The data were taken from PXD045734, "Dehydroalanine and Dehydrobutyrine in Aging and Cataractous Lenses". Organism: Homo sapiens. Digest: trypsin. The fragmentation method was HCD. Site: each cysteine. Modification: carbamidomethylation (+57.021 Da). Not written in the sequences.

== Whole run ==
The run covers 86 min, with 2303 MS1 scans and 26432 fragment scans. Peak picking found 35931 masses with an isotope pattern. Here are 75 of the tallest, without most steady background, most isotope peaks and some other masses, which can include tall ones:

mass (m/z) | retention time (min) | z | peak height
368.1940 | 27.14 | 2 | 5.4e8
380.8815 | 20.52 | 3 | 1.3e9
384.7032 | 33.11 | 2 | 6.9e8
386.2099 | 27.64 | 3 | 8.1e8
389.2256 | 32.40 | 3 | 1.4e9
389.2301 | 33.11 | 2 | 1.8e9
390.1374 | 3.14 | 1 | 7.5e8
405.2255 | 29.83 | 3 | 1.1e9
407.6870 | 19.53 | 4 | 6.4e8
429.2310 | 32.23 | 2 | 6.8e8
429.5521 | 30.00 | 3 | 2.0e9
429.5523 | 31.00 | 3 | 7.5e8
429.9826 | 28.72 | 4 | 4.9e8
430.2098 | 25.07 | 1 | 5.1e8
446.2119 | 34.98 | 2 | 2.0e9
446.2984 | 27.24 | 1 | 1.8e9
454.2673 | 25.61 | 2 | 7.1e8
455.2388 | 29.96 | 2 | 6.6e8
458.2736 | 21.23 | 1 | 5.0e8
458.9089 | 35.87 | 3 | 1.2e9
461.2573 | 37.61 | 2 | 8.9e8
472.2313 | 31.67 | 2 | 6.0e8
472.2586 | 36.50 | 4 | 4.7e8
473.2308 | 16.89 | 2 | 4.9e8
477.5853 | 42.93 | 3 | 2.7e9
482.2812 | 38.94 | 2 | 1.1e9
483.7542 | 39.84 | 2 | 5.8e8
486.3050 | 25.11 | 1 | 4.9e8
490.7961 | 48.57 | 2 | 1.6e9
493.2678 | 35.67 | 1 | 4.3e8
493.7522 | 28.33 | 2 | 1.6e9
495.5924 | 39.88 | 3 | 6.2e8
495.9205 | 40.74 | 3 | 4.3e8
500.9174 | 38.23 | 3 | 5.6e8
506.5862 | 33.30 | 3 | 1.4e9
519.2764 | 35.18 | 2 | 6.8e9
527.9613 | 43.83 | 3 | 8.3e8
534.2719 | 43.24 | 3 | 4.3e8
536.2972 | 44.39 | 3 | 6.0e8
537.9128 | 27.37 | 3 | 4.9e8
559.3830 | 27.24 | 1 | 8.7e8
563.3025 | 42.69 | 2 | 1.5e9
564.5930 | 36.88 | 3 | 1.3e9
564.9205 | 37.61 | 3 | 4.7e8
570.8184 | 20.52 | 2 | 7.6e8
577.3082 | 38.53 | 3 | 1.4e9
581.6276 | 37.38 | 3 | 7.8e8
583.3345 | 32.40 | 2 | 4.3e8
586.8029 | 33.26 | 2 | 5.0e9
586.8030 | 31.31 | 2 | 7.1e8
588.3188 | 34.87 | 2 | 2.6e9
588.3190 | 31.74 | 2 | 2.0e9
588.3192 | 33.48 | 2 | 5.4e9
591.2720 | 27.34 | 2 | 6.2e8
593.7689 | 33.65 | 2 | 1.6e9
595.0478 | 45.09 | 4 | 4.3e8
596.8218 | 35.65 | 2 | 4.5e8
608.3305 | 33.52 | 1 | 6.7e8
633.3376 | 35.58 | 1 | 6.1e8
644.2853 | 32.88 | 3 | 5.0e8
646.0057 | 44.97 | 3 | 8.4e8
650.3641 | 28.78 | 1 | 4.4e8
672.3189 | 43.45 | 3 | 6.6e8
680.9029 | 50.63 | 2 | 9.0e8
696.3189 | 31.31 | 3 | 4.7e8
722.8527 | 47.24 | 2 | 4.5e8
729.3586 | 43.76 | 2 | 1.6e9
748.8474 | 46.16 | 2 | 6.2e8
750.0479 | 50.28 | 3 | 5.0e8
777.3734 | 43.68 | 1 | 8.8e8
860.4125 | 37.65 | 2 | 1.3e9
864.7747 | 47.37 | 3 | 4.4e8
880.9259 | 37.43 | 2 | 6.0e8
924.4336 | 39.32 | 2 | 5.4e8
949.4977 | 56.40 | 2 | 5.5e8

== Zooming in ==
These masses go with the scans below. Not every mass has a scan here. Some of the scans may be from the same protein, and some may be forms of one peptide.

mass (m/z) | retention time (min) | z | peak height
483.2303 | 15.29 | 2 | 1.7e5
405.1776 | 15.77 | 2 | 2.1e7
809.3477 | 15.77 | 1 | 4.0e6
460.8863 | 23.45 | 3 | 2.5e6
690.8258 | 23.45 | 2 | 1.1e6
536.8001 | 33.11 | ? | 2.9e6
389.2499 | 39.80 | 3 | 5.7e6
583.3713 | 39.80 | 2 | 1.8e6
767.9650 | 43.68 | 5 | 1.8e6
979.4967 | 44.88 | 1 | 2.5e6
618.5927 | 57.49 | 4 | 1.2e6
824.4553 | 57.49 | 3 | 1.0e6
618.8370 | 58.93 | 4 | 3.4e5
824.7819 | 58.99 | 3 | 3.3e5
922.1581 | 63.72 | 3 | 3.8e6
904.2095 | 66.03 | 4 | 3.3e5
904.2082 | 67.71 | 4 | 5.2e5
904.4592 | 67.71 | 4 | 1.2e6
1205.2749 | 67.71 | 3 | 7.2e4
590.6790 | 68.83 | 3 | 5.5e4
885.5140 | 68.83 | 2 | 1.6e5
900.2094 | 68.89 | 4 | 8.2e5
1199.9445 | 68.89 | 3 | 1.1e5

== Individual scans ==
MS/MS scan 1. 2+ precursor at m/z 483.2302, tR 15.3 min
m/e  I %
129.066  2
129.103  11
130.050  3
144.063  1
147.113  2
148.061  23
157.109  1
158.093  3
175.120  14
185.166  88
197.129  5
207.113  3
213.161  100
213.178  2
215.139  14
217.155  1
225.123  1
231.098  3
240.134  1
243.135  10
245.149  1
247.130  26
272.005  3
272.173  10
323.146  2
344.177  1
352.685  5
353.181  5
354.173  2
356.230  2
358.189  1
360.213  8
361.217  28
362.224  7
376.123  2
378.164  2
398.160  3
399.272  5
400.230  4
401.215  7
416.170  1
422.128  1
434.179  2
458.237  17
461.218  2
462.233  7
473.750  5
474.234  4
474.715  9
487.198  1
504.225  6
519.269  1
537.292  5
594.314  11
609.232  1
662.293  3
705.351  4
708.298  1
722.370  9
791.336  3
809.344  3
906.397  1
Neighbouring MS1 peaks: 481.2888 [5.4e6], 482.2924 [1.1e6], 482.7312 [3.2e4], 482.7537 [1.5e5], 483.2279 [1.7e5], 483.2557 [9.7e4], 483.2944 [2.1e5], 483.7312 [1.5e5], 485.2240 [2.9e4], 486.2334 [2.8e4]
Peak assignments: {"y1 +R": 175.120, "y4 +ASE": 462.233, "y6 +MD": 708.298, "y7 +T": 809.344, "b4": 504.225, "b6 +AS": 662.293, "b7 +E": 791.336, "y1-H2O": 157.109, "y1-NH3": 158.093, "b4-NH3": 487.198, "precursor-NH3++": 474.715}
Top hit: RTMDASER, 0.85
Source protein: Aldehyde dehydrogenase 1A1 (ALDH1A1, P00352)

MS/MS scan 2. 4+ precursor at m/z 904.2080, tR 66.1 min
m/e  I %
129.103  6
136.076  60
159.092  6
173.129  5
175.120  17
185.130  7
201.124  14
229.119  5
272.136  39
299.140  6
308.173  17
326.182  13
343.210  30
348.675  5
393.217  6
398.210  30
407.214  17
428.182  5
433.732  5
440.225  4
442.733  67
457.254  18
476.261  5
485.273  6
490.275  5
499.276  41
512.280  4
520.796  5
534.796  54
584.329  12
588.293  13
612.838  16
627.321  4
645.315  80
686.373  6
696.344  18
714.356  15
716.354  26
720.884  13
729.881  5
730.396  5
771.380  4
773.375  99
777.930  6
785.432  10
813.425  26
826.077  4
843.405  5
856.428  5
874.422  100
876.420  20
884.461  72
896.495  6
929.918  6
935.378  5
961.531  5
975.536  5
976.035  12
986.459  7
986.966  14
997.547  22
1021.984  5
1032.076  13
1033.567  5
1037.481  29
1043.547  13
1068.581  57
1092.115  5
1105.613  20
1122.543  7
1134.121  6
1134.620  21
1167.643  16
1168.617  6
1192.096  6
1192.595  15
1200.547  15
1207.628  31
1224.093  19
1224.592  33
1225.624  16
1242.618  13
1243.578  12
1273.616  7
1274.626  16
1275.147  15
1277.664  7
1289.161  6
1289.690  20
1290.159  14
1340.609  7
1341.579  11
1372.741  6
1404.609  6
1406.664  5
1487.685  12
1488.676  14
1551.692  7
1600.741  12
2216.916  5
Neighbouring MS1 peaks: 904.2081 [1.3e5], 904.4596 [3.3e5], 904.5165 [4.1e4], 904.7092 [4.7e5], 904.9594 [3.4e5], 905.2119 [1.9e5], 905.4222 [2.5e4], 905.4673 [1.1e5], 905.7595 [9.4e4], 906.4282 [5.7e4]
Peak assignments: {"y1 +R": 175.120, "y3 +PA": 343.210, "y4 +N": 457.254, "y5 +M": 588.293, "y6 +G": 645.315, "y7 +A": 716.354, "y8 +G": 773.375, "y9 +T": 874.422, "y10 +Y": 1037.481, "y11 +Y": 1200.547, "y13 +GM[Oxidation]": 1404.609, "y14 +F": 1551.692, "y17++ +GHL": 929.918, "y18++ +L": 986.459, "y19++ +A": 1021.984, "y23++": 1224.093, "y24++ +V": 1273.616, "b2 +RN[Deamidated]": 272.136, "b6": 627.321, "b7 +S": 714.356, "b8 +V": 813.425, "b8++": 407.214, "b9 +A": 884.461, "b9++": 442.733, "b10 +L": 997.547, "b10++": 499.276, "b11 +A": 1068.581, "b11++": 534.796, "b12 +V": 1167.643, "b12++": 584.329, "b13++ +G": 612.838, "b14++ +F": 686.373, "b15++ +S": 729.881, "b20++": 975.536, "b21++ +L": 1032.076, "b22++ +F": 1105.613, "b23++ +G": 1134.121, "b24++ +M[Oxidation]": 1207.628, "b25++ +Y": 1289.161, "y3-NH3": 326.182, "y4-NH3": 440.225, "y13-CH4SO": 1340.609, "y14-CH4SO": 1487.685, "y23-CH4SO++": 1192.096, "b7-H2O": 696.344, "b7-H2O++": 348.675, "b8-H2O++": 398.210, "b9-H2O++": 433.732, "b10-H2O++": 490.275, "b15-H2O++": 720.884, "b16-NH3++": 777.930, "a8": 785.432, "int. SL-CO": 173.129, "int. AL": 185.130, "int. SL": 201.124, "int. LGH": 308.173, "int. YYT": 428.182, "imm Y": 136.076, "b20++ 13C": 976.035, "y18++ 13C": 986.966, "y23-CH4SO++ 13C": 1192.595, "y23++ 13C": 1224.592, "y14-CH4SO 13C": 1488.676}
Top hit: RN[Deamidated]GQLGSVALAVGFSLALGHLFGM[Oxidation]YYTGAGMNPAR, 0.90
Source protein: Lens fiber major intrinsic protein (MIP, P30301)

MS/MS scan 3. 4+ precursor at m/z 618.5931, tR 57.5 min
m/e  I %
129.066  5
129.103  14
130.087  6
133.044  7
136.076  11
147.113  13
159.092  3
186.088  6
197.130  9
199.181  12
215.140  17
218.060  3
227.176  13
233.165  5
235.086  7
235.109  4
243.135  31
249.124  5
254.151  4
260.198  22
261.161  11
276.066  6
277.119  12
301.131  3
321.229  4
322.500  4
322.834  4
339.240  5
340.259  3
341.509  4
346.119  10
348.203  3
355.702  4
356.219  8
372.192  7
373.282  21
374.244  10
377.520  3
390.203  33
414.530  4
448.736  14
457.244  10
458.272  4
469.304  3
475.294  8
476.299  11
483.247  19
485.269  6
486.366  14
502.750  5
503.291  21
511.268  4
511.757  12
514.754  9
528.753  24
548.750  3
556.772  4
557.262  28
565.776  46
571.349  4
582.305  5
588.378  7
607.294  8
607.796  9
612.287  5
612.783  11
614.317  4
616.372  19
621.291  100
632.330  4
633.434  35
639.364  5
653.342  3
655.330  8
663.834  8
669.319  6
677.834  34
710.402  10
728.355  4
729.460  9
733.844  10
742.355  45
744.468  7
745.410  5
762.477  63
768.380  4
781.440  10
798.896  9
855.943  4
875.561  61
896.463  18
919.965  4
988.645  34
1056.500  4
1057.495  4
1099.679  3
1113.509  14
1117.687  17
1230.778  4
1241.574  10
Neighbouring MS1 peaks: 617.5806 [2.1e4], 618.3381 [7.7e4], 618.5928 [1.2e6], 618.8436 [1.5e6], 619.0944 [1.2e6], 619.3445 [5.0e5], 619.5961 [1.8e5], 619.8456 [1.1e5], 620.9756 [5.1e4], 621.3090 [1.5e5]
Peak assignments: {"y1 +K": 147.113, "y2 +L": 260.198, "y3 +L": 373.282, "y4 +L": 486.366, "y5 +F": 633.434, "y6 +E": 762.477, "y7 +L": 875.561, "y8 +I": 988.645, "y9 +E": 1117.687, "y10 +L": 1230.778, "b3 +KPL": 339.240, "b4 +H": 476.299, "b5 +Y": 639.364, "b6 +A": 710.402, "b6++": 355.702, "b7 +A": 781.440, "b8 +D": 896.463, "b8++": 448.736, "b9 +C": 1056.500, "b9++": 528.753, "b10 +G": 1113.509, "b10++": 557.262, "b11 +Q": 1241.574, "b11++": 621.291, "b11+++": 414.530, "b12++ +L": 677.834, "b13++ +E": 742.355, "b14++ +I": 798.896, "b16++ +LE": 919.965, "y1-H2O": 129.103, "y1-NH3": 130.087, "y6-H2O": 744.468, "y9-H2O": 1099.679, "b3-H2O": 321.229, "b10-NH3++": 548.750, "b11-H2O++": 612.287, "b11-NH3++": 612.783, "b12-NH3++": 669.319, "b13-NH3++": 733.844, "int. GQ": 186.088, "int. IL-CO": 199.181, "int. LE-CO": 215.140, "int. CG": 218.060, "int. IL": 227.176, "int. FL-CO": 233.165, "int. YA": 235.109, "int. LE": 243.135, "int. EF-CO": 249.124, "int. FL": 261.161, "int. DC": 276.066, "int. EF": 277.119, "int. HY": 301.131, "int. LLL": 340.259, "int. CGQ": 346.119, "int. PLH": 348.203, "int. LEI": 356.219, "int. LEF-H2O": 372.192, "int. FLL": 374.244, "int. LEF": 390.203, "int. LEIL": 469.304, "int. ILEF": 503.291, "int. PLHY": 511.268, "int. PLHYA": 582.305, "int. PLHYAA": 653.342, "imm C(cam)": 133.044, "imm Y": 136.076, "b9 13C": 1057.495}
Top hit: KPLHYAADCGQLEILEFLLLK, 0.99
Source protein: Myotrophin (MTPN, P58546)

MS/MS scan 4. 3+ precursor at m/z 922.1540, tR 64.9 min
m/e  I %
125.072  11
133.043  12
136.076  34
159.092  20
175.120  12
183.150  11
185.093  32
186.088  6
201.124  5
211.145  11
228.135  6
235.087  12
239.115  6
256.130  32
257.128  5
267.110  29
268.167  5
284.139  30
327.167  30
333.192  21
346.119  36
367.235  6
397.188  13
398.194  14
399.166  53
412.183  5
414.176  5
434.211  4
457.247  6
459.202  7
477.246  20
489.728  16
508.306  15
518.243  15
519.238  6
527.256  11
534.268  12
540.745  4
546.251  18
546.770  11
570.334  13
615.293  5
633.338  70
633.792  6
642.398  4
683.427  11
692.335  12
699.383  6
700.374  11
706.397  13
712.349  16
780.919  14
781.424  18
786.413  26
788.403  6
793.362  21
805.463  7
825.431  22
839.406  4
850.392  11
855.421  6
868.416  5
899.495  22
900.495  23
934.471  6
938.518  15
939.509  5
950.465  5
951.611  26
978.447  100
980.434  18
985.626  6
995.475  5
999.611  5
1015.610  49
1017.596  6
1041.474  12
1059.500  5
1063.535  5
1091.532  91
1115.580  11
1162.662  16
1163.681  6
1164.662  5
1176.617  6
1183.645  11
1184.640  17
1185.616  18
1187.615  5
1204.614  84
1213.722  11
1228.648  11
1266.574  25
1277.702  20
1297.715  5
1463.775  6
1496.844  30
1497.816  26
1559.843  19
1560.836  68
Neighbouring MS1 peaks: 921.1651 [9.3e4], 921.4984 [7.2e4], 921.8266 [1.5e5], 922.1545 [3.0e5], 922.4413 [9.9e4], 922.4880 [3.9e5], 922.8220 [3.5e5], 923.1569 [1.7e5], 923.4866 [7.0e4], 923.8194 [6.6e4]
Peak assignments: {"y2 +WK": 333.192, "y5 +M[Oxidation]LI": 706.397, "y6 +V": 805.463, "y8 +PL": 1015.610, "y8++": 508.306, "y9 +F": 1162.662, "y10 +N[Deamidated]": 1277.702, "y11 +W": 1463.775, "y12 +P": 1560.836, "y12++": 780.919, "b2 +HE": 267.110, "b4 +PI": 477.246, "b5 +G": 534.268, "b6 +V": 633.338, "b7 +C": 793.362, "b7++": 397.188, "b8 +G": 850.392, "b9 +Q": 978.447, "b9++": 489.728, "b10 +I": 1091.532, "b11 +I": 1204.614, "y5-CH4SO": 642.398, "y8-CH4SO": 951.611, "a2": 239.115, "a10": 1063.535, "a11": 1176.617, "int. PI-CO": 183.150, "int. GQ": 186.088, "int. PI": 211.145, "int. PIG": 268.167, "int. PW": 284.139, "int. CGQ": 346.119, "int. PIGV": 367.235, "int. PWN[Deamidated]": 399.166, "int. PLVM[Oxidation]": 457.247, "int. CGQI": 459.202, "int. PLVM[Oxidation]L": 570.334, "imm C(cam)": 133.043, "imm W": 159.092, "y12++ 13C": 781.424}
Top hit: HEPIGVCGQIIPWN[Deamidated]FPLVM[Oxidation]LIWK, 0.99
Source protein: Aldehyde dehydrogenase 1A1 (ALDH1A1, P00352)

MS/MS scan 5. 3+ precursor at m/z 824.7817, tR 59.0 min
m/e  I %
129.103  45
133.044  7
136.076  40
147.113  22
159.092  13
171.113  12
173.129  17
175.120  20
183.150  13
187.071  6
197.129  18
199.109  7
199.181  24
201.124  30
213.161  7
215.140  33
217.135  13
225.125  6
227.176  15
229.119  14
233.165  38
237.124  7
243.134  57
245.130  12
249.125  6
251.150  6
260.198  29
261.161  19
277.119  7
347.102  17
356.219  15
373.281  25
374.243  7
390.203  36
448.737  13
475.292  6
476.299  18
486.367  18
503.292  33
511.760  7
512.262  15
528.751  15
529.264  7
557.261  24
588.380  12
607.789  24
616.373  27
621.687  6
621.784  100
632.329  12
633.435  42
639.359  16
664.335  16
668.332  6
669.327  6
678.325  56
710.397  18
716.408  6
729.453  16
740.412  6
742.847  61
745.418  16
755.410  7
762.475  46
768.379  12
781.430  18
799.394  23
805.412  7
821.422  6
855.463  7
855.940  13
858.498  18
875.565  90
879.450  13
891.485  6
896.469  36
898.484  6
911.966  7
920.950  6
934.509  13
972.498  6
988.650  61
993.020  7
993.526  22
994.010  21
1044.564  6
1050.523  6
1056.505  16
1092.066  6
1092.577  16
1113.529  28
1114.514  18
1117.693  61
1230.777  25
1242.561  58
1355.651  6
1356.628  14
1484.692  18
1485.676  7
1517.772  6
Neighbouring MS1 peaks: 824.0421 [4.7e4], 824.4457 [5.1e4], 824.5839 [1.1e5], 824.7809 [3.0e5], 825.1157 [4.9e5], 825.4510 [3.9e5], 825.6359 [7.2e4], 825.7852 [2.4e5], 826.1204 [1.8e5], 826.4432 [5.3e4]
Relative to scan 3, this peptide measures about 0.98 Da heavier. Recurring here: that scan's y3, y4, y5, y6, y7, y8, y9 and y10. Moved by the same mass, divided by the ion's charge: that scan's b11 to 1242.561, b11++ to 621.784, b12++ to 678.325, b13++ to 742.847, b14++ to 799.394.
Peak assignments: {"y1 +K": 147.113, "y2 +L": 260.198, "y3 +L": 373.281, "y4 +L": 486.367, "y5 +F": 633.435, "y6 +E": 762.475, "y7 +L": 875.565, "y8 +I": 988.650, "y9 +E": 1117.693, "y10 +L": 1230.777, "b4": 476.299, "b5 +Y": 639.359, "b6 +A": 710.397, "b7 +A": 781.430, "b8 +D": 896.469, "b8++": 448.737, "b9 +C": 1056.505, "b9++": 528.751, "b10 +G": 1113.529, "b10++": 557.261, "b11 +Q[Deamidated]": 1242.561, "b11++": 621.784, "b12 +L": 1355.651, "b12++": 678.325, "b13 +E": 1484.692, "b13++": 742.847, "b14++ +I": 799.394, "b15++ +L": 855.940, "b18++ +EFL": 1050.523, "y1-H2O": 129.103, "b8-NH3": 879.450, "b12-H2O++": 669.327, "int. AD": 187.071, "int. IL-CO": 199.181, "int. Q[Deamidated]L-CO": 215.140, "int. IL": 227.176, "int. FL-CO": 233.165, "int. Q[Deamidated]L": 243.134, "int. EF-CO": 249.125, "int. LH": 251.150, "int. FL": 261.161, "int. EF": 277.119, "int. ADC": 347.102, "int. LEI": 356.219, "int. FLL": 374.243, "int. LEF": 390.203, "imm C(cam)": 133.044, "imm Y": 136.076}
Top hit: KPLHYAADCGQ[Deamidated]LEILEFLLLK, 0.99
Source protein: Myotrophin (MTPN, P58546)

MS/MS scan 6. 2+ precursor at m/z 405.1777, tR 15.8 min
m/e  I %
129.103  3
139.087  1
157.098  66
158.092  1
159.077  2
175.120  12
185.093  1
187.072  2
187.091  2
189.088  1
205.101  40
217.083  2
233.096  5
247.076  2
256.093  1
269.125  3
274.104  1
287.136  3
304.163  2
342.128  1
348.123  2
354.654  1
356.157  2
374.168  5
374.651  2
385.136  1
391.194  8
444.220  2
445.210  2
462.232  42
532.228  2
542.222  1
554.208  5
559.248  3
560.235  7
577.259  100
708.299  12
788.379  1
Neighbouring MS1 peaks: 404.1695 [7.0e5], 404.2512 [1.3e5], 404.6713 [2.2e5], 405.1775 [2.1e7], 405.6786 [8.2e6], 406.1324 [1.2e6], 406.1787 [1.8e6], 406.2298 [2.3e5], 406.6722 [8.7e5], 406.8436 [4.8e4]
Against scan 1, this peptide measures about 156.11 Da lighter. Shared peaks include that scan's y1, y4 and y6. Moved by the same mass: scan 1's b4 to 348.123 (b3 here).
Peak assignments: {"y1 +R": 175.120, "y2 +E": 304.163, "y3 +S": 391.194, "y4 +A": 462.232, "y5 +D": 577.259, "y6 +M": 708.299, "y6++": 354.654, "b2 +TM": 233.096, "b3 +D": 348.123, "y1-NH3": 158.092, "y2-NH3": 287.136, "y3-NH3": 374.168, "y4-H2O": 444.220, "y4-NH3": 445.210, "y5-H2O": 559.248, "y5-NH3": 560.235, "a2": 205.101, "int. AS": 159.077, "int. DA": 187.072, "int. SE-CO": 189.088, "int. SE": 217.083, "int. MD": 247.076, "int. DAS-H2O": 256.093, "int. DAS": 274.104}
Top hit: TMDASER, 0.99
Source protein: Aldehyde dehydrogenase 1A1 (ALDH1A1, P00352)

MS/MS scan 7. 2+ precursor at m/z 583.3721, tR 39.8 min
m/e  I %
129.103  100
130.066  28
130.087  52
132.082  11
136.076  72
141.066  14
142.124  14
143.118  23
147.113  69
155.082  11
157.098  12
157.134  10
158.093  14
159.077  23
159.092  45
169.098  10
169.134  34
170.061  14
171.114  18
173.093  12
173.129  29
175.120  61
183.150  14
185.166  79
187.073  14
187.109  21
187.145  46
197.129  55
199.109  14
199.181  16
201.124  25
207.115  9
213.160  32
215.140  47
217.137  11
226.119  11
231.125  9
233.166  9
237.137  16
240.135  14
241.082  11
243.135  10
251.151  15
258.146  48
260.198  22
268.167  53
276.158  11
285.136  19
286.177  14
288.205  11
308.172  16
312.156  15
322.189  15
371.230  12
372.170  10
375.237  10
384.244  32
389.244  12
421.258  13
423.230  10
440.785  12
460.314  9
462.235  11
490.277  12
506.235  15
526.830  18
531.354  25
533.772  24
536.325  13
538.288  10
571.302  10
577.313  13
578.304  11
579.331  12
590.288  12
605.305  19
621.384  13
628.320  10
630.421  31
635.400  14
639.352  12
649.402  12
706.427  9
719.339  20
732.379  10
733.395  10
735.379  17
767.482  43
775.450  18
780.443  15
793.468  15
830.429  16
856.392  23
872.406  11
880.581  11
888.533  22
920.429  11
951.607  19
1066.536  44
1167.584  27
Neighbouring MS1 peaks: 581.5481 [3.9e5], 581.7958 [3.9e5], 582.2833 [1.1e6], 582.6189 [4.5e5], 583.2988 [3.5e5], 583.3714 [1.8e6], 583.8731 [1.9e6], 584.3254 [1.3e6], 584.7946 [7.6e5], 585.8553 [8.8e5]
Peak assignments: {"y1 +K": 147.113, "y2 +I": 260.198, "y4 +SL": 460.314, "y5 +A": 531.354, "y6 +V": 630.421, "y7 +H": 767.482, "y7++": 384.244, "y8++ +L": 440.785, "y9 +A": 951.607, "y10++ +T": 526.830, "b2 +LT": 215.140, "b3 +A": 286.177, "b5 +LH": 536.325, "b7 +VA": 706.427, "b8 +S": 793.468, "y1-H2O": 129.103, "y1-NH3": 130.087, "y7-H2O++": 375.237, "b2-H2O": 197.129, "b3-H2O": 268.167, "b8-H2O": 775.450, "b9-H2O": 888.533, "a2": 187.145, "int. VAS-H2O": 240.135, "int. VAS": 258.146, "int. HVA": 308.172, "int. ALH": 322.189, "int. VASL": 371.230, "int. ALHV": 421.258}
Top hit: LTALHVASLIK, 0.99
Source protein: Aldehyde dehydrogenase 1A1 (ALDH1A1, P00352)

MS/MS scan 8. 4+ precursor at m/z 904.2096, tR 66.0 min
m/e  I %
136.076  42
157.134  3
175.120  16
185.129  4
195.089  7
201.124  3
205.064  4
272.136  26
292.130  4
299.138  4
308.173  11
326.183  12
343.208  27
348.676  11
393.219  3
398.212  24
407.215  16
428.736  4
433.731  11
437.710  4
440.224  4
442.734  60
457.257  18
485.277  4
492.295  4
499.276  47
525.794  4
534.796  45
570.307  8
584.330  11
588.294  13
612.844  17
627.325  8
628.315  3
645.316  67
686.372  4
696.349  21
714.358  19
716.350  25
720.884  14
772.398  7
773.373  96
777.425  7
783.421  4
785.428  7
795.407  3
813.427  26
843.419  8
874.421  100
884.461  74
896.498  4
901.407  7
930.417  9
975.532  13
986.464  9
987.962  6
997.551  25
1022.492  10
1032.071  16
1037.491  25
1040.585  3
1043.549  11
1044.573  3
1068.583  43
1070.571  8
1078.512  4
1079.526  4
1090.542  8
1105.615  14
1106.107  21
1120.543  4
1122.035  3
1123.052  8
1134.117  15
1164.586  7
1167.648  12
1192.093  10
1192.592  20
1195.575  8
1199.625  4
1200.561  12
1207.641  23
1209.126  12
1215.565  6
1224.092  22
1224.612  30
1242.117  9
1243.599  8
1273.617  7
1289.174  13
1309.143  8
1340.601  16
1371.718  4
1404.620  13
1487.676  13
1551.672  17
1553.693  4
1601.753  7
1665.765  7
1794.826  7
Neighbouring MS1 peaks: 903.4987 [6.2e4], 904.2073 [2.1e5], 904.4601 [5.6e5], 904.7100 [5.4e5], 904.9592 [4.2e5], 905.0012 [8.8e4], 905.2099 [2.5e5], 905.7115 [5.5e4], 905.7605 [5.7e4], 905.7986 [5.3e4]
The same precursor as scan 2 and at about the same time. Shared peaks include that scan's y9, y10, y11, y13, y14, y18++, y23++ and y24++.
Peak assignments: {"y1 +R": 175.120, "y3 +PA": 343.208, "y4 +N": 457.257, "y5 +M": 588.294, "y6 +G": 645.316, "y7 +A": 716.350, "y8 +G": 773.373, "y9 +T": 874.421, "y9++": 437.710, "y10 +Y": 1037.491, "y11 +Y": 1200.561, "y13 +GM[Oxidation]": 1404.620, "y14 +F": 1551.672, "y16++ +HL": 901.407, "y18++ +LG": 986.464, "y20++ +LA": 1078.512, "y21++ +S": 1122.035, "y22++ +F": 1195.575, "y23++ +G": 1224.092, "y24++ +V": 1273.617, "y25++ +A": 1309.143, "b2 +RN[Deamidated]": 272.136, "b5 +GQL": 570.307, "b6 +G": 627.325, "b7 +S": 714.358, "b8 +V": 813.427, "b8++": 407.215, "b9 +A": 884.461, "b9++": 442.734, "b10 +L": 997.551, "b10++": 499.276, "b11 +A": 1068.583, "b11++": 534.796, "b12 +V": 1167.648, "b12++": 584.330, "b13++ +G": 612.844, "b14 +F": 1371.718, "b14++": 686.372, "b20++": 975.532, "b21++ +L": 1032.071, "b22++ +F": 1105.615, "b23++ +G": 1134.117, "b24++ +M[Oxidation]": 1207.641, "b25++ +Y": 1289.174, "y3-NH3": 326.183, "y4-NH3": 440.224, "y13-CH4SO": 1340.601, "y14-CH4SO": 1487.676, "y23-CH4SO++": 1192.093, "y23-NH3++": 1215.565, "b7-H2O": 696.349, "b7-H2O++": 348.676, "b8-H2O": 795.407, "b8-H2O++": 398.212, "b9-H2O++": 433.731, "b11-H2O++": 525.794, "b15-H2O++": 720.884, "b16-H2O++": 777.425, "a8": 785.428, "a11": 1040.585, "int. AL-CO": 157.134, "int. AL": 185.129, "int. GH": 195.089, "int. SL": 201.124, "int. GM[Oxidation]": 205.064, "int. GFS": 292.130, "int. LGH": 308.173, "imm Y": 136.076, "b22++ 13C": 1106.107, "y23-CH4SO++ 13C": 1192.592}
Top hit: RN[Deamidated]GQLGSVALAVGFSLALGHLFGM[Oxidation]YYTGAGMNPAR, 0.98
Source protein: Lens fiber major intrinsic protein (MIP, P30301)

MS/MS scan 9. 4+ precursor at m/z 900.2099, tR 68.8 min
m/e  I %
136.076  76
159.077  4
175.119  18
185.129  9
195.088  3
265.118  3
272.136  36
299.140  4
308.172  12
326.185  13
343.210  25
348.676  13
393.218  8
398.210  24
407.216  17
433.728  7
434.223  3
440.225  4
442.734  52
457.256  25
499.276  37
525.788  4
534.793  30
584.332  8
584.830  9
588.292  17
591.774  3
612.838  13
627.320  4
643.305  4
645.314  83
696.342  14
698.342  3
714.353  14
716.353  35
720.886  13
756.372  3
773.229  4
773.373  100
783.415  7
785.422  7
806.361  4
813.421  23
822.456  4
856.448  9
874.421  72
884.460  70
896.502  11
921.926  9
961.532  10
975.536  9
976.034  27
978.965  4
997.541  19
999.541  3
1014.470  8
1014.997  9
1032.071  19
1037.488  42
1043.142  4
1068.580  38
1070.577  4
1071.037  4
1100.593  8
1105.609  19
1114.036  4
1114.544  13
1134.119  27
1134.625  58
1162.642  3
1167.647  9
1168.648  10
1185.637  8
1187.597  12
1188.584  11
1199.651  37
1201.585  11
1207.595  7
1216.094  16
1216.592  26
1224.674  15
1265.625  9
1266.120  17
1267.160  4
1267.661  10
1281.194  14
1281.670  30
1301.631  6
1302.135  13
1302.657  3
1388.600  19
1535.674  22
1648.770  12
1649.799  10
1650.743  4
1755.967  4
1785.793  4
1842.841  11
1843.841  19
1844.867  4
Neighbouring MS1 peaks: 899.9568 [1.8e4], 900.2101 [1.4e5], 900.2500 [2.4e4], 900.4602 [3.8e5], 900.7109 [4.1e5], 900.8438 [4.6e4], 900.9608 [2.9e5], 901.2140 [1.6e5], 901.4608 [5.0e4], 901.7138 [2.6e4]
Against scan 2, this peptide measures about 15.99 Da lighter. Shared peaks include that scan's y3, y4, y5, y6, y7, y8, y9 and y10. Shifted by that mass, divided by the ion's charge: scan 2's b24++ to 1199.651, y13 to 1388.600, y14 to 1535.674, y17++ to 921.926, y23++ to 1216.094.
Peak assignments: {"y1 +R": 175.119, "y3 +PA": 343.210, "y4 +N": 457.256, "y5 +M": 588.292, "y6 +G": 645.314, "y7 +A": 716.353, "y8 +G": 773.373, "y9 +T": 874.421, "y10 +Y": 1037.488, "y13 +GMY": 1388.600, "y14 +F": 1535.674, "y15 +L": 1648.770, "y17 +GH": 1842.841, "y17++": 921.926, "y21++": 1114.036, "y23++ +GF": 1216.094, "y24++ +V": 1265.625, "b2 +RN[Deamidated]": 272.136, "b6": 627.320, "b7 +S": 714.353, "b8 +V": 813.421, "b8++": 407.216, "b9 +A": 884.460, "b9++": 442.734, "b10 +L": 997.541, "b10++": 499.276, "b11 +A": 1068.580, "b11++": 534.793, "b12 +V": 1167.647, "b12++": 584.332, "b13 +G": 1224.674, "b13++": 612.838, "b18": 1755.967, "b20++ +GH": 975.536, "b21++ +L": 1032.071, "b22++ +F": 1105.609, "b23++ +G": 1134.119, "b24++ +M": 1199.651, "y3-NH3": 326.185, "y4-NH3": 440.225, "y11-H2O++": 591.774, "b7-H2O": 696.342, "b7-H2O++": 348.676, "b8-H2O++": 398.210, "b9-H2O++": 433.728, "b9-NH3++": 434.223, "b11-H2O++": 525.788, "b15-H2O++": 720.886, "a8": 785.422, "int. TG": 159.077, "int. AL": 185.129, "int. GH": 195.088, "int. YT": 265.118, "int. LGH": 308.172, "imm Y": 136.076, "b12++ 13C": 584.830, "b23++ 13C": 1134.625, "b12 13C": 1168.648, "y23++ 13C": 1216.592, "y24++ 13C": 1266.120, "y17 13C": 1843.841}
Top hit: RN[Deamidated]GQLGSVALAVGFSLALGHLFGMYYTGAGMNPAR, 0.95
Source protein: Lens fiber major intrinsic protein (MIP, P30301)

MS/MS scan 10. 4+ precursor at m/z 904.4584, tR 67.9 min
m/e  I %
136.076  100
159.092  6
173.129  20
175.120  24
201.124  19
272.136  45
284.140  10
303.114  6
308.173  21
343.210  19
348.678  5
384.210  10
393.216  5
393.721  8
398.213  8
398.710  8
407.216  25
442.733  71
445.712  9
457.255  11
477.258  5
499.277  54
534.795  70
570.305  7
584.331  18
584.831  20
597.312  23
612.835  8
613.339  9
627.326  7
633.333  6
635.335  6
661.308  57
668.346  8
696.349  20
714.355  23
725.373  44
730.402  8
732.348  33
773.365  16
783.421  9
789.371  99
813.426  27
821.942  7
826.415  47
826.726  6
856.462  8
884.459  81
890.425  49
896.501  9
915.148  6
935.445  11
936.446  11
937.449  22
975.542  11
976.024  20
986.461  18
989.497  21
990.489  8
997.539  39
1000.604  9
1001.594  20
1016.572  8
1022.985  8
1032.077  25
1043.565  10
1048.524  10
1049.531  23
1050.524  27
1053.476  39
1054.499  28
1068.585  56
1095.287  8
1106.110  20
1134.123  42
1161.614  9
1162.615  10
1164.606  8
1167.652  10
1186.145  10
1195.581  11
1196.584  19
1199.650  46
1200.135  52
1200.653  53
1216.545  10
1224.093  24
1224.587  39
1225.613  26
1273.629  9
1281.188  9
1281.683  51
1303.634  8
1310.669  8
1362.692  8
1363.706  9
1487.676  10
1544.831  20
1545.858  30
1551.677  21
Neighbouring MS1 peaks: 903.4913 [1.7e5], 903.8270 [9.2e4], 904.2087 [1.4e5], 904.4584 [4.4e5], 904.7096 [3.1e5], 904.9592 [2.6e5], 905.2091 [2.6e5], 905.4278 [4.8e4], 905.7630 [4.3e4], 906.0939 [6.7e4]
Peak assignments: {"y1 +R": 175.120, "y3 +PA": 343.210, "y4 +N": 457.255, "y6 +GM[Oxidation]": 661.308, "y7 +A": 732.348, "y8 +G": 789.371, "y9 +T": 890.425, "y9++": 445.712, "y10 +Y": 1053.476, "y11 +Y": 1216.545, "y14 +FGM": 1551.677, "y18++": 986.461, "y22++": 1195.581, "y23++ +G": 1224.093, "y24++ +V": 1273.629, "b2 +RN[Deamidated]": 272.136, "b5 +GQL": 570.305, "b6 +G": 627.326, "b7 +S": 714.355, "b8 +V": 813.426, "b8++": 407.216, "b9 +A": 884.459, "b9++": 442.733, "b10 +L": 997.539, "b10++": 499.277, "b11 +A": 1068.585, "b11++": 534.795, "b12 +V": 1167.652, "b12++": 584.331, "b13++ +G": 612.835, "b17++": 821.942, "b20++ +LGH": 975.542, "b21++ +L": 1032.077, "b23++ +FG": 1134.123, "b24++ +M": 1199.650, "b25++ +Y": 1281.188, "b26++ +Y": 1362.692, "y6-CH4SO": 597.312, "y7-CH4SO": 668.346, "y8-CH4SO": 725.373, "y9-CH4SO": 826.415, "y14-CH4SO": 1487.676, "b7-H2O": 696.349, "b7-H2O++": 348.678, "b8-H2O++": 398.213, "a9": 856.462, "int. SL-CO": 173.129, "int. SL": 201.124, "int. LGH": 308.173, "imm Y": 136.076, "b12++ 13C": 584.831, "b13++ 13C": 613.339, "y23++ 13C": 1224.587, "b25++ 13C": 1281.683}
Top hit: RN[Deamidated]GQLGSVALAVGFSLALGHLFGMYYTGAGM[Oxidation]NPAR via the M+1 peak, 0.90
Source protein: Lens fiber major intrinsic protein (MIP, P30301)

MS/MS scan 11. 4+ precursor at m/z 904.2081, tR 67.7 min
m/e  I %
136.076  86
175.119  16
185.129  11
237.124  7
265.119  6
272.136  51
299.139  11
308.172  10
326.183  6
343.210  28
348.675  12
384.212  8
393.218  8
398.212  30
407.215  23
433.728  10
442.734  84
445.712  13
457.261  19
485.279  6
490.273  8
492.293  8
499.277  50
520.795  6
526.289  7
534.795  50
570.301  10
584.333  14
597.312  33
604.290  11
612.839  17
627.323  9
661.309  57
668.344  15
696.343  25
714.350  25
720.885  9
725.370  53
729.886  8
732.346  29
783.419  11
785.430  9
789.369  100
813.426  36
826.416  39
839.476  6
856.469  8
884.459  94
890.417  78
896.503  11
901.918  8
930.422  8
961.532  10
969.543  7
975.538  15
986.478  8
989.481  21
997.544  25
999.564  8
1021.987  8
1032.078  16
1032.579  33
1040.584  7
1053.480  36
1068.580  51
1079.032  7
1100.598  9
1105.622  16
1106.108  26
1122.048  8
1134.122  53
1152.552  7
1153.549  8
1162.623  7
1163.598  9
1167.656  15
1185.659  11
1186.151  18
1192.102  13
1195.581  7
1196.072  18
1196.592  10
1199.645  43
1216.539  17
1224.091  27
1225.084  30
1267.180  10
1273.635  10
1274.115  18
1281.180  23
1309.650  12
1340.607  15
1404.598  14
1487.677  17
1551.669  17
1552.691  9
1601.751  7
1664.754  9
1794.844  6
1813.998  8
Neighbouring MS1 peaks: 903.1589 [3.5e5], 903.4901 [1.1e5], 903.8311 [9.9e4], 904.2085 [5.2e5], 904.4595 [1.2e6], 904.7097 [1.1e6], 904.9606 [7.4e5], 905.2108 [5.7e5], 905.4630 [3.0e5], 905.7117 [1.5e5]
Same precursor as scan 2, but 2 min later. A modification may sit on another residue here, which would move the fragments between the two sites. The peaks in common include that scan's y1, y3, y13, y14, y18++, y19++, y23++ and y24++.
Peak assignments: {"y1 +R": 175.119, "y3 +PA": 343.210, "y5 +M[Oxidation]N": 604.290, "y6 +G": 661.309, "y7 +A": 732.346, "y8 +G": 789.369, "y9 +T": 890.417, "y9++": 445.712, "y10 +Y": 1053.480, "y11 +Y": 1216.539, "y13 +GM": 1404.598, "y14 +F": 1551.669, "y15 +L": 1664.754, "y18++ +LGH": 986.478, "y19++ +A": 1021.987, "y21++ +SL": 1122.048, "y22++ +F": 1195.581, "y23++ +G": 1224.091, "y24++ +V": 1273.635, "b2 +RN[Deamidated]": 272.136, "b5 +GQL": 570.301, "b6 +G": 627.323, "b7 +S": 714.350, "b8 +V": 813.426, "b8++": 407.215, "b9 +A": 884.459, "b9++": 442.734, "b10 +L": 997.544, "b10++": 499.277, "b11 +A": 1068.580, "b11++": 534.795, "b12 +V": 1167.656, "b12++": 584.333, "b13++ +G": 612.839, "b15++ +FS": 729.886, "b20++": 975.538, "b21++ +L": 1032.078, "b22++ +F": 1105.622, "b23++ +G": 1134.122, "b24++ +M": 1199.645, "b25++ +Y": 1281.180, "y3-NH3": 326.183, "y6-CH4SO": 597.312, "y8-CH4SO": 725.370, "y9-CH4SO": 826.416, "y10-CH4SO": 989.481, "y11-CH4SO": 1152.552, "y13-CH4SO": 1340.607, "y14-CH4SO": 1487.677, "y17-CH4SO": 1794.844, "b7-H2O": 696.343, "b7-H2O++": 348.675, "b8-H2O++": 398.212, "b9-H2O++": 433.728, "b10-H2O++": 490.273, "b11-NH3++": 526.289, "b15-H2O++": 720.885, "a8": 785.430, "a9": 856.469, "a11": 1040.584, "int. AL": 185.129, "int. YT-CO": 237.124, "int. YT": 265.119, "int. LGH": 308.172, "imm Y": 136.076, "b21++ 13C": 1032.579, "y11-CH4SO 13C": 1153.549}
Top hit: RN[Deamidated]GQLGSVALAVGFSLALGHLFGMYYTGAGM[Oxidation]NPAR, 0.98
Source protein: Lens fiber major intrinsic protein (MIP, P30301)

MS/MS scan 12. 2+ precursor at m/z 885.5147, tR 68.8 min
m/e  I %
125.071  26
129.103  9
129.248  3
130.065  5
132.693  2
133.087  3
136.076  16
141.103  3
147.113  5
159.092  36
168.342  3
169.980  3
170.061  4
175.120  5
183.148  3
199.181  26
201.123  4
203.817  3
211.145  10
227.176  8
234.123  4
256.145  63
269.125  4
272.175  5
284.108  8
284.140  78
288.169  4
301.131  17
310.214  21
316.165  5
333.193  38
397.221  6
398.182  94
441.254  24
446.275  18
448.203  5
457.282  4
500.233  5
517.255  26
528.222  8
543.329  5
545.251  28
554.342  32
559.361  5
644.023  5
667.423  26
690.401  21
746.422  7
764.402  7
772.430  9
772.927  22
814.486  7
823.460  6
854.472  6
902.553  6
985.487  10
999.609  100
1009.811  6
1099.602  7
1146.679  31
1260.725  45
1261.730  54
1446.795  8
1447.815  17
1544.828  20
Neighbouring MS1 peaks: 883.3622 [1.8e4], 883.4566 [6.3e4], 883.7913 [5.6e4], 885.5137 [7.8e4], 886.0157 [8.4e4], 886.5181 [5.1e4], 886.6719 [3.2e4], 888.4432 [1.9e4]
Peak assignments: {"y1 +K": 147.113, "y2 +W": 333.193, "y3 +I": 446.275, "y4 +L": 559.361, "y5 +M": 690.401, "y7 +LV": 902.553, "y8 +P": 999.609, "y9 +F": 1146.679, "y10 +N": 1260.725, "y11 +W": 1446.795, "y12++ +P": 772.430, "b2 +II": 227.176, "y1-H2O": 129.103, "y2-NH3": 316.165, "a2": 199.181, "int. PLV": 310.214, "int. IPW": 397.221, "int. PWN": 398.182, "int. PLVM": 441.254, "int. FPLV": 457.282, "int. PWNF": 545.251, "int. PLVML": 554.342, "int. PLVMLI": 667.423, "imm W": 159.092, "y10 13C": 1261.730}
Top hit: IIPWNFPLVMLIWK, 0.99
Source protein: Aldehyde dehydrogenase 1A1 (ALDH1A1, P00352)

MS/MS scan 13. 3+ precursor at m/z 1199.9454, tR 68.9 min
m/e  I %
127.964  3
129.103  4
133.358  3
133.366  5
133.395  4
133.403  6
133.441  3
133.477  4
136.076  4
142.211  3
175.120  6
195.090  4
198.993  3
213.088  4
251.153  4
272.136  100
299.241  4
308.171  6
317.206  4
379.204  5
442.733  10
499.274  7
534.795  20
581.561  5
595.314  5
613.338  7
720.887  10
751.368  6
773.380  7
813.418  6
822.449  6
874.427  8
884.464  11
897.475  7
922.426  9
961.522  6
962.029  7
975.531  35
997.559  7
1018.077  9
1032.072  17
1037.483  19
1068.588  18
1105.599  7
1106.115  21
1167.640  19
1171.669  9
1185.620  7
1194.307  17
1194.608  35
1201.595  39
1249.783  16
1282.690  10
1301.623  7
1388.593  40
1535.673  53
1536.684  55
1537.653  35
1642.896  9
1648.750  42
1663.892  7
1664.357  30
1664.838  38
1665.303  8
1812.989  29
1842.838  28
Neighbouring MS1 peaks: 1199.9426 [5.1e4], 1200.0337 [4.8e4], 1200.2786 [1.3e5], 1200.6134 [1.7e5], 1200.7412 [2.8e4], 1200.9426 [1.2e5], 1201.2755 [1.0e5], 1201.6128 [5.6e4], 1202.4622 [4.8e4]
The same neutral mass as scan 9, in a different charge state and at about the same time. Recurring here: that scan's y1, y8, y9, y10, y13, y14, y15 and y17.
Peak assignments: {"y1 +R": 175.120, "y8": 773.380, "y9 +T": 874.427, "y10 +Y": 1037.483, "y13 +GMY": 1388.593, "y14 +F": 1535.673, "y15 +L": 1648.750, "y17 +GH": 1842.838, "b2 +RN[Deamidated]": 272.136, "b8": 813.418, "b9 +A": 884.464, "b9++": 442.733, "b10 +L": 997.559, "b10++": 499.274, "b11 +A": 1068.588, "b11++": 534.795, "b12 +V": 1167.640, "b17": 1642.896, "b19 +LG": 1812.989, "b20++ +H": 975.531, "b21++ +L": 1032.072, "b22++ +F": 1105.599, "b15-H2O++": 720.887, "int. GH": 195.090, "int. LGH": 308.171, "imm Y": 136.076, "y14 13C": 1536.684}
Top hit: RN[Deamidated]GQLGSVALAVGFSLALGHLFGMYYTGAGMNPAR, 0.80
Source protein: Lens fiber major intrinsic protein (MIP, P30301), if the peptide is right

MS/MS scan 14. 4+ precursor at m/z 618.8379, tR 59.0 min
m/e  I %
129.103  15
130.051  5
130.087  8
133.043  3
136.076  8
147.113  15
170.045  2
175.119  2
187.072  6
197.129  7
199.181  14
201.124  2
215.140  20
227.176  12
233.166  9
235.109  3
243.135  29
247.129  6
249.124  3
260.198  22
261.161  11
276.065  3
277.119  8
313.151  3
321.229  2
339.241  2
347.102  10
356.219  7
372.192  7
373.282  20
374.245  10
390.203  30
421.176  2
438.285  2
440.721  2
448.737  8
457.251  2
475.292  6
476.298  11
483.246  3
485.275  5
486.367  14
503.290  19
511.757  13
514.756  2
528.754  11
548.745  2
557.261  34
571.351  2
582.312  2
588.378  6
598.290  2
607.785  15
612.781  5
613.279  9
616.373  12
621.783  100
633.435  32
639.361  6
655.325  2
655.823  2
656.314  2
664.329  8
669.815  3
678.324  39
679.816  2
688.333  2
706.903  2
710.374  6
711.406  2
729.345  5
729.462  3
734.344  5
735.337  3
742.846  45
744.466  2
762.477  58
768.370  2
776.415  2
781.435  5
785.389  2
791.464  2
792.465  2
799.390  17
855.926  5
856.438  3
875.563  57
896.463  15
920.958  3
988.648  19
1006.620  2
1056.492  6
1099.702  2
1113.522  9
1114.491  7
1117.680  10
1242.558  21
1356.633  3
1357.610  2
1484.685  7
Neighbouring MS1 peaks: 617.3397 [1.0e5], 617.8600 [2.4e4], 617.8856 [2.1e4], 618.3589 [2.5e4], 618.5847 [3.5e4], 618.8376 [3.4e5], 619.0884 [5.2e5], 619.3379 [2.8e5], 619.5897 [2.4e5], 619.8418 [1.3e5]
The same neutral mass as scan 5, in a different charge state and at about the same time. Recurring here: scan 5's y2, y3, y4, y5, y6, y7, y8 and y9.
Peak assignments: {"y1 +K": 147.113, "y2 +L": 260.198, "y3 +L": 373.282, "y4 +L": 486.367, "y5 +F": 633.435, "y6 +E": 762.477, "y7 +L": 875.563, "y7++": 438.285, "y8 +I": 988.648, "y9 +E": 1117.680, "b3 +KPL": 339.241, "b4 +H": 476.298, "b5 +Y": 639.361, "b7 +AA": 781.435, "b8 +D": 896.463, "b8++": 448.737, "b9 +C": 1056.492, "b9++": 528.754, "b10 +G": 1113.522, "b10++": 557.261, "b11 +Q[Deamidated]": 1242.558, "b11++": 621.783, "b12++ +L": 678.324, "b13 +E": 1484.685, "b13++": 742.846, "b14++ +I": 799.390, "b15++ +L": 855.926, "y1-H2O": 129.103, "y1-NH3": 130.087, "y6-H2O": 744.466, "b3-H2O": 321.229, "b10-NH3++": 548.745, "b11-H2O++": 612.781, "b12-NH3++": 669.815, "int. AD": 187.072, "int. IL-CO": 199.181, "int. Q[Deamidated]L-CO": 215.140, "int. IL": 227.176, "int. FL-CO": 233.166, "int. YA": 235.109, "int. Q[Deamidated]L": 243.135, "int. EF-CO": 249.124, "int. FL": 261.161, "int. DC": 276.065, "int. EF": 277.119, "int. ADC": 347.102, "int. LEI": 356.219, "int. LEF-H2O": 372.192, "int. FLL": 374.245, "int. LEF": 390.203, "int. YAAD": 421.176, "int. ILEF": 503.290, "imm C(cam)": 133.043, "imm Y": 136.076}
Top hit: KPLHYAADCGQ[Deamidated]LEILEFLLLK, 0.99
Source protein: Myotrophin (MTPN, P58546)

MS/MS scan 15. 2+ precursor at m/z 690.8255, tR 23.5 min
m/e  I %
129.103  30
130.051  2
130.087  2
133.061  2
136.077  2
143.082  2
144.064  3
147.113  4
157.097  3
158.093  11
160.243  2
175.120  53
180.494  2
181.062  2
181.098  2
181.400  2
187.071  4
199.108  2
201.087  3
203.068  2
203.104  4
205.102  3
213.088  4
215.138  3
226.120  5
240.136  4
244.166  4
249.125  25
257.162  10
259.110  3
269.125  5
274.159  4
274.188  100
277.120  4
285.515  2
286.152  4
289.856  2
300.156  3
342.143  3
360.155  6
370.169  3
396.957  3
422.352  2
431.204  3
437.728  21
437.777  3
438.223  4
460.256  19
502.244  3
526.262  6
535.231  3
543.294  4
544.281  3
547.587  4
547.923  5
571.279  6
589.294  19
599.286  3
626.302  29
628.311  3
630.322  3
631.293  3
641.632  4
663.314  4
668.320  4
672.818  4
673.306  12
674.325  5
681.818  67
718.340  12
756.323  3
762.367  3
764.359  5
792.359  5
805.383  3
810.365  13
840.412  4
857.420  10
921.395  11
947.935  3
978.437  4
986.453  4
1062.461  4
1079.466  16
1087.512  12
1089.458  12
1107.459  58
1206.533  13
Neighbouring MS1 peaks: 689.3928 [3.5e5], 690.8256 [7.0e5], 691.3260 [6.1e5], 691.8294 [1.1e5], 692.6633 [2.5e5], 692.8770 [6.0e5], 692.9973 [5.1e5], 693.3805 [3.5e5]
Peak assignments: {"y1 +R": 175.120, "y2 +V": 274.188, "y4 +GE": 460.256, "y5 +Q[Deamidated]": 589.294, "y6 +E": 718.340, "y7++ +R": 437.728, "y8++ +E": 502.244, "y10++ +FT": 626.302, "b2 +EF": 277.120, "b5 +TER": 663.314, "b6 +E": 792.359, "b7 +Q[Deamidated]": 921.395, "b9 +GE": 1107.459, "b10 +V": 1206.533, "y1-NH3": 158.093, "y2-NH3": 257.162, "y5-H2O": 571.279, "y7-NH3": 857.420, "y8-NH3": 986.453, "y9-NH3": 1087.512, "b2-H2O": 259.110, "b3-H2O": 360.155, "b9-H2O": 1089.458, "a2": 249.125, "a6": 764.359, "a9": 1079.466, "precursor-H2O++": 681.818, "int. Q[Deamidated]G": 187.071, "int. ER": 286.152}
Top hit: EFTEREQ[Deamidated]GEVR, 0.99
Source protein: Ubiquitin carboxyl-terminal hydrolase isozyme L1 (UCHL1, P09936)

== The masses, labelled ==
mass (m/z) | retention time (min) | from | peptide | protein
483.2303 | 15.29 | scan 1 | RTMDASER | ALDH1A1
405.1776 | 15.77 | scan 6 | TMDASER | ALDH1A1
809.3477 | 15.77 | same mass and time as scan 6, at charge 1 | TMDASER | ALDH1A1
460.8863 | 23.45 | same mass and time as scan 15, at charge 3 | EFTEREQ[Deamidated]GEVR | UCHL1
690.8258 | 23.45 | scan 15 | EFTEREQ[Deamidated]GEVR | UCHL1
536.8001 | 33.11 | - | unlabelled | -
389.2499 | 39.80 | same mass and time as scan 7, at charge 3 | LTALHVASLIK | ALDH1A1
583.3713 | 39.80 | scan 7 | LTALHVASLIK | ALDH1A1
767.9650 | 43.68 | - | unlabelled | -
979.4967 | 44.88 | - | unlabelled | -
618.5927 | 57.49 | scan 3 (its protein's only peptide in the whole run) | KPLHYAADCGQLEILEFLLLK | MTPN (rests on one peptide)
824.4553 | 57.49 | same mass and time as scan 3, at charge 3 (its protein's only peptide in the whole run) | KPLHYAADCGQLEILEFLLLK | MTPN (rests on one peptide)
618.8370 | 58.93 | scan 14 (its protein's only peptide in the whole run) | KPLHYAADCGQ[Deamidated]LEILEFLLLK | MTPN (rests on one peptide)
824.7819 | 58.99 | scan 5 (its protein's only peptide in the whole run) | KPLHYAADCGQ[Deamidated]LEILEFLLLK | MTPN (rests on one peptide)
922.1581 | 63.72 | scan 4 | HEPIGVCGQIIPWN[Deamidated]FPLVM[Oxidation]LIWK | ALDH1A1
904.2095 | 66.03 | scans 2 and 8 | RN[Deamidated]GQLGSVALAVGFSLALGHLFGM[Oxidation]YYTGAGMNPAR | MIP
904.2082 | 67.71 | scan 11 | RN[Deamidated]GQLGSVALAVGFSLALGHLFGMYYTGAGM[Oxidation]NPAR | MIP
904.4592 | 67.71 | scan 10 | RN[Deamidated]GQLGSVALAVGFSLALGHLFGMYYTGAGM[Oxidation]NPAR via the M+1 peak | MIP
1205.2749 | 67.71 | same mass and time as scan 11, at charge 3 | RN[Deamidated]GQLGSVALAVGFSLALGHLFGMYYTGAGM[Oxidation]NPAR | MIP
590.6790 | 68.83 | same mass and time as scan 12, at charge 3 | IIPWNFPLVMLIWK | ALDH1A1
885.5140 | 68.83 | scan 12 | IIPWNFPLVMLIWK | ALDH1A1
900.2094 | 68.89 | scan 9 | RN[Deamidated]GQLGSVALAVGFSLALGHLFGMYYTGAGMNPAR | MIP
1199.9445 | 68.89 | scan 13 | RN[Deamidated]GQLGSVALAVGFSLALGHLFGMYYTGAGMNPAR (uncertain) | MIP, if the peptide is right

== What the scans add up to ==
- Scans 1, 4, 6, 7 and 12: 5 peptides of Aldehyde dehydrogenase 1A1 (ALDH1A1, P00352). These scans cover residues 78-85, 157-179 and 200-210 of its 501 residues.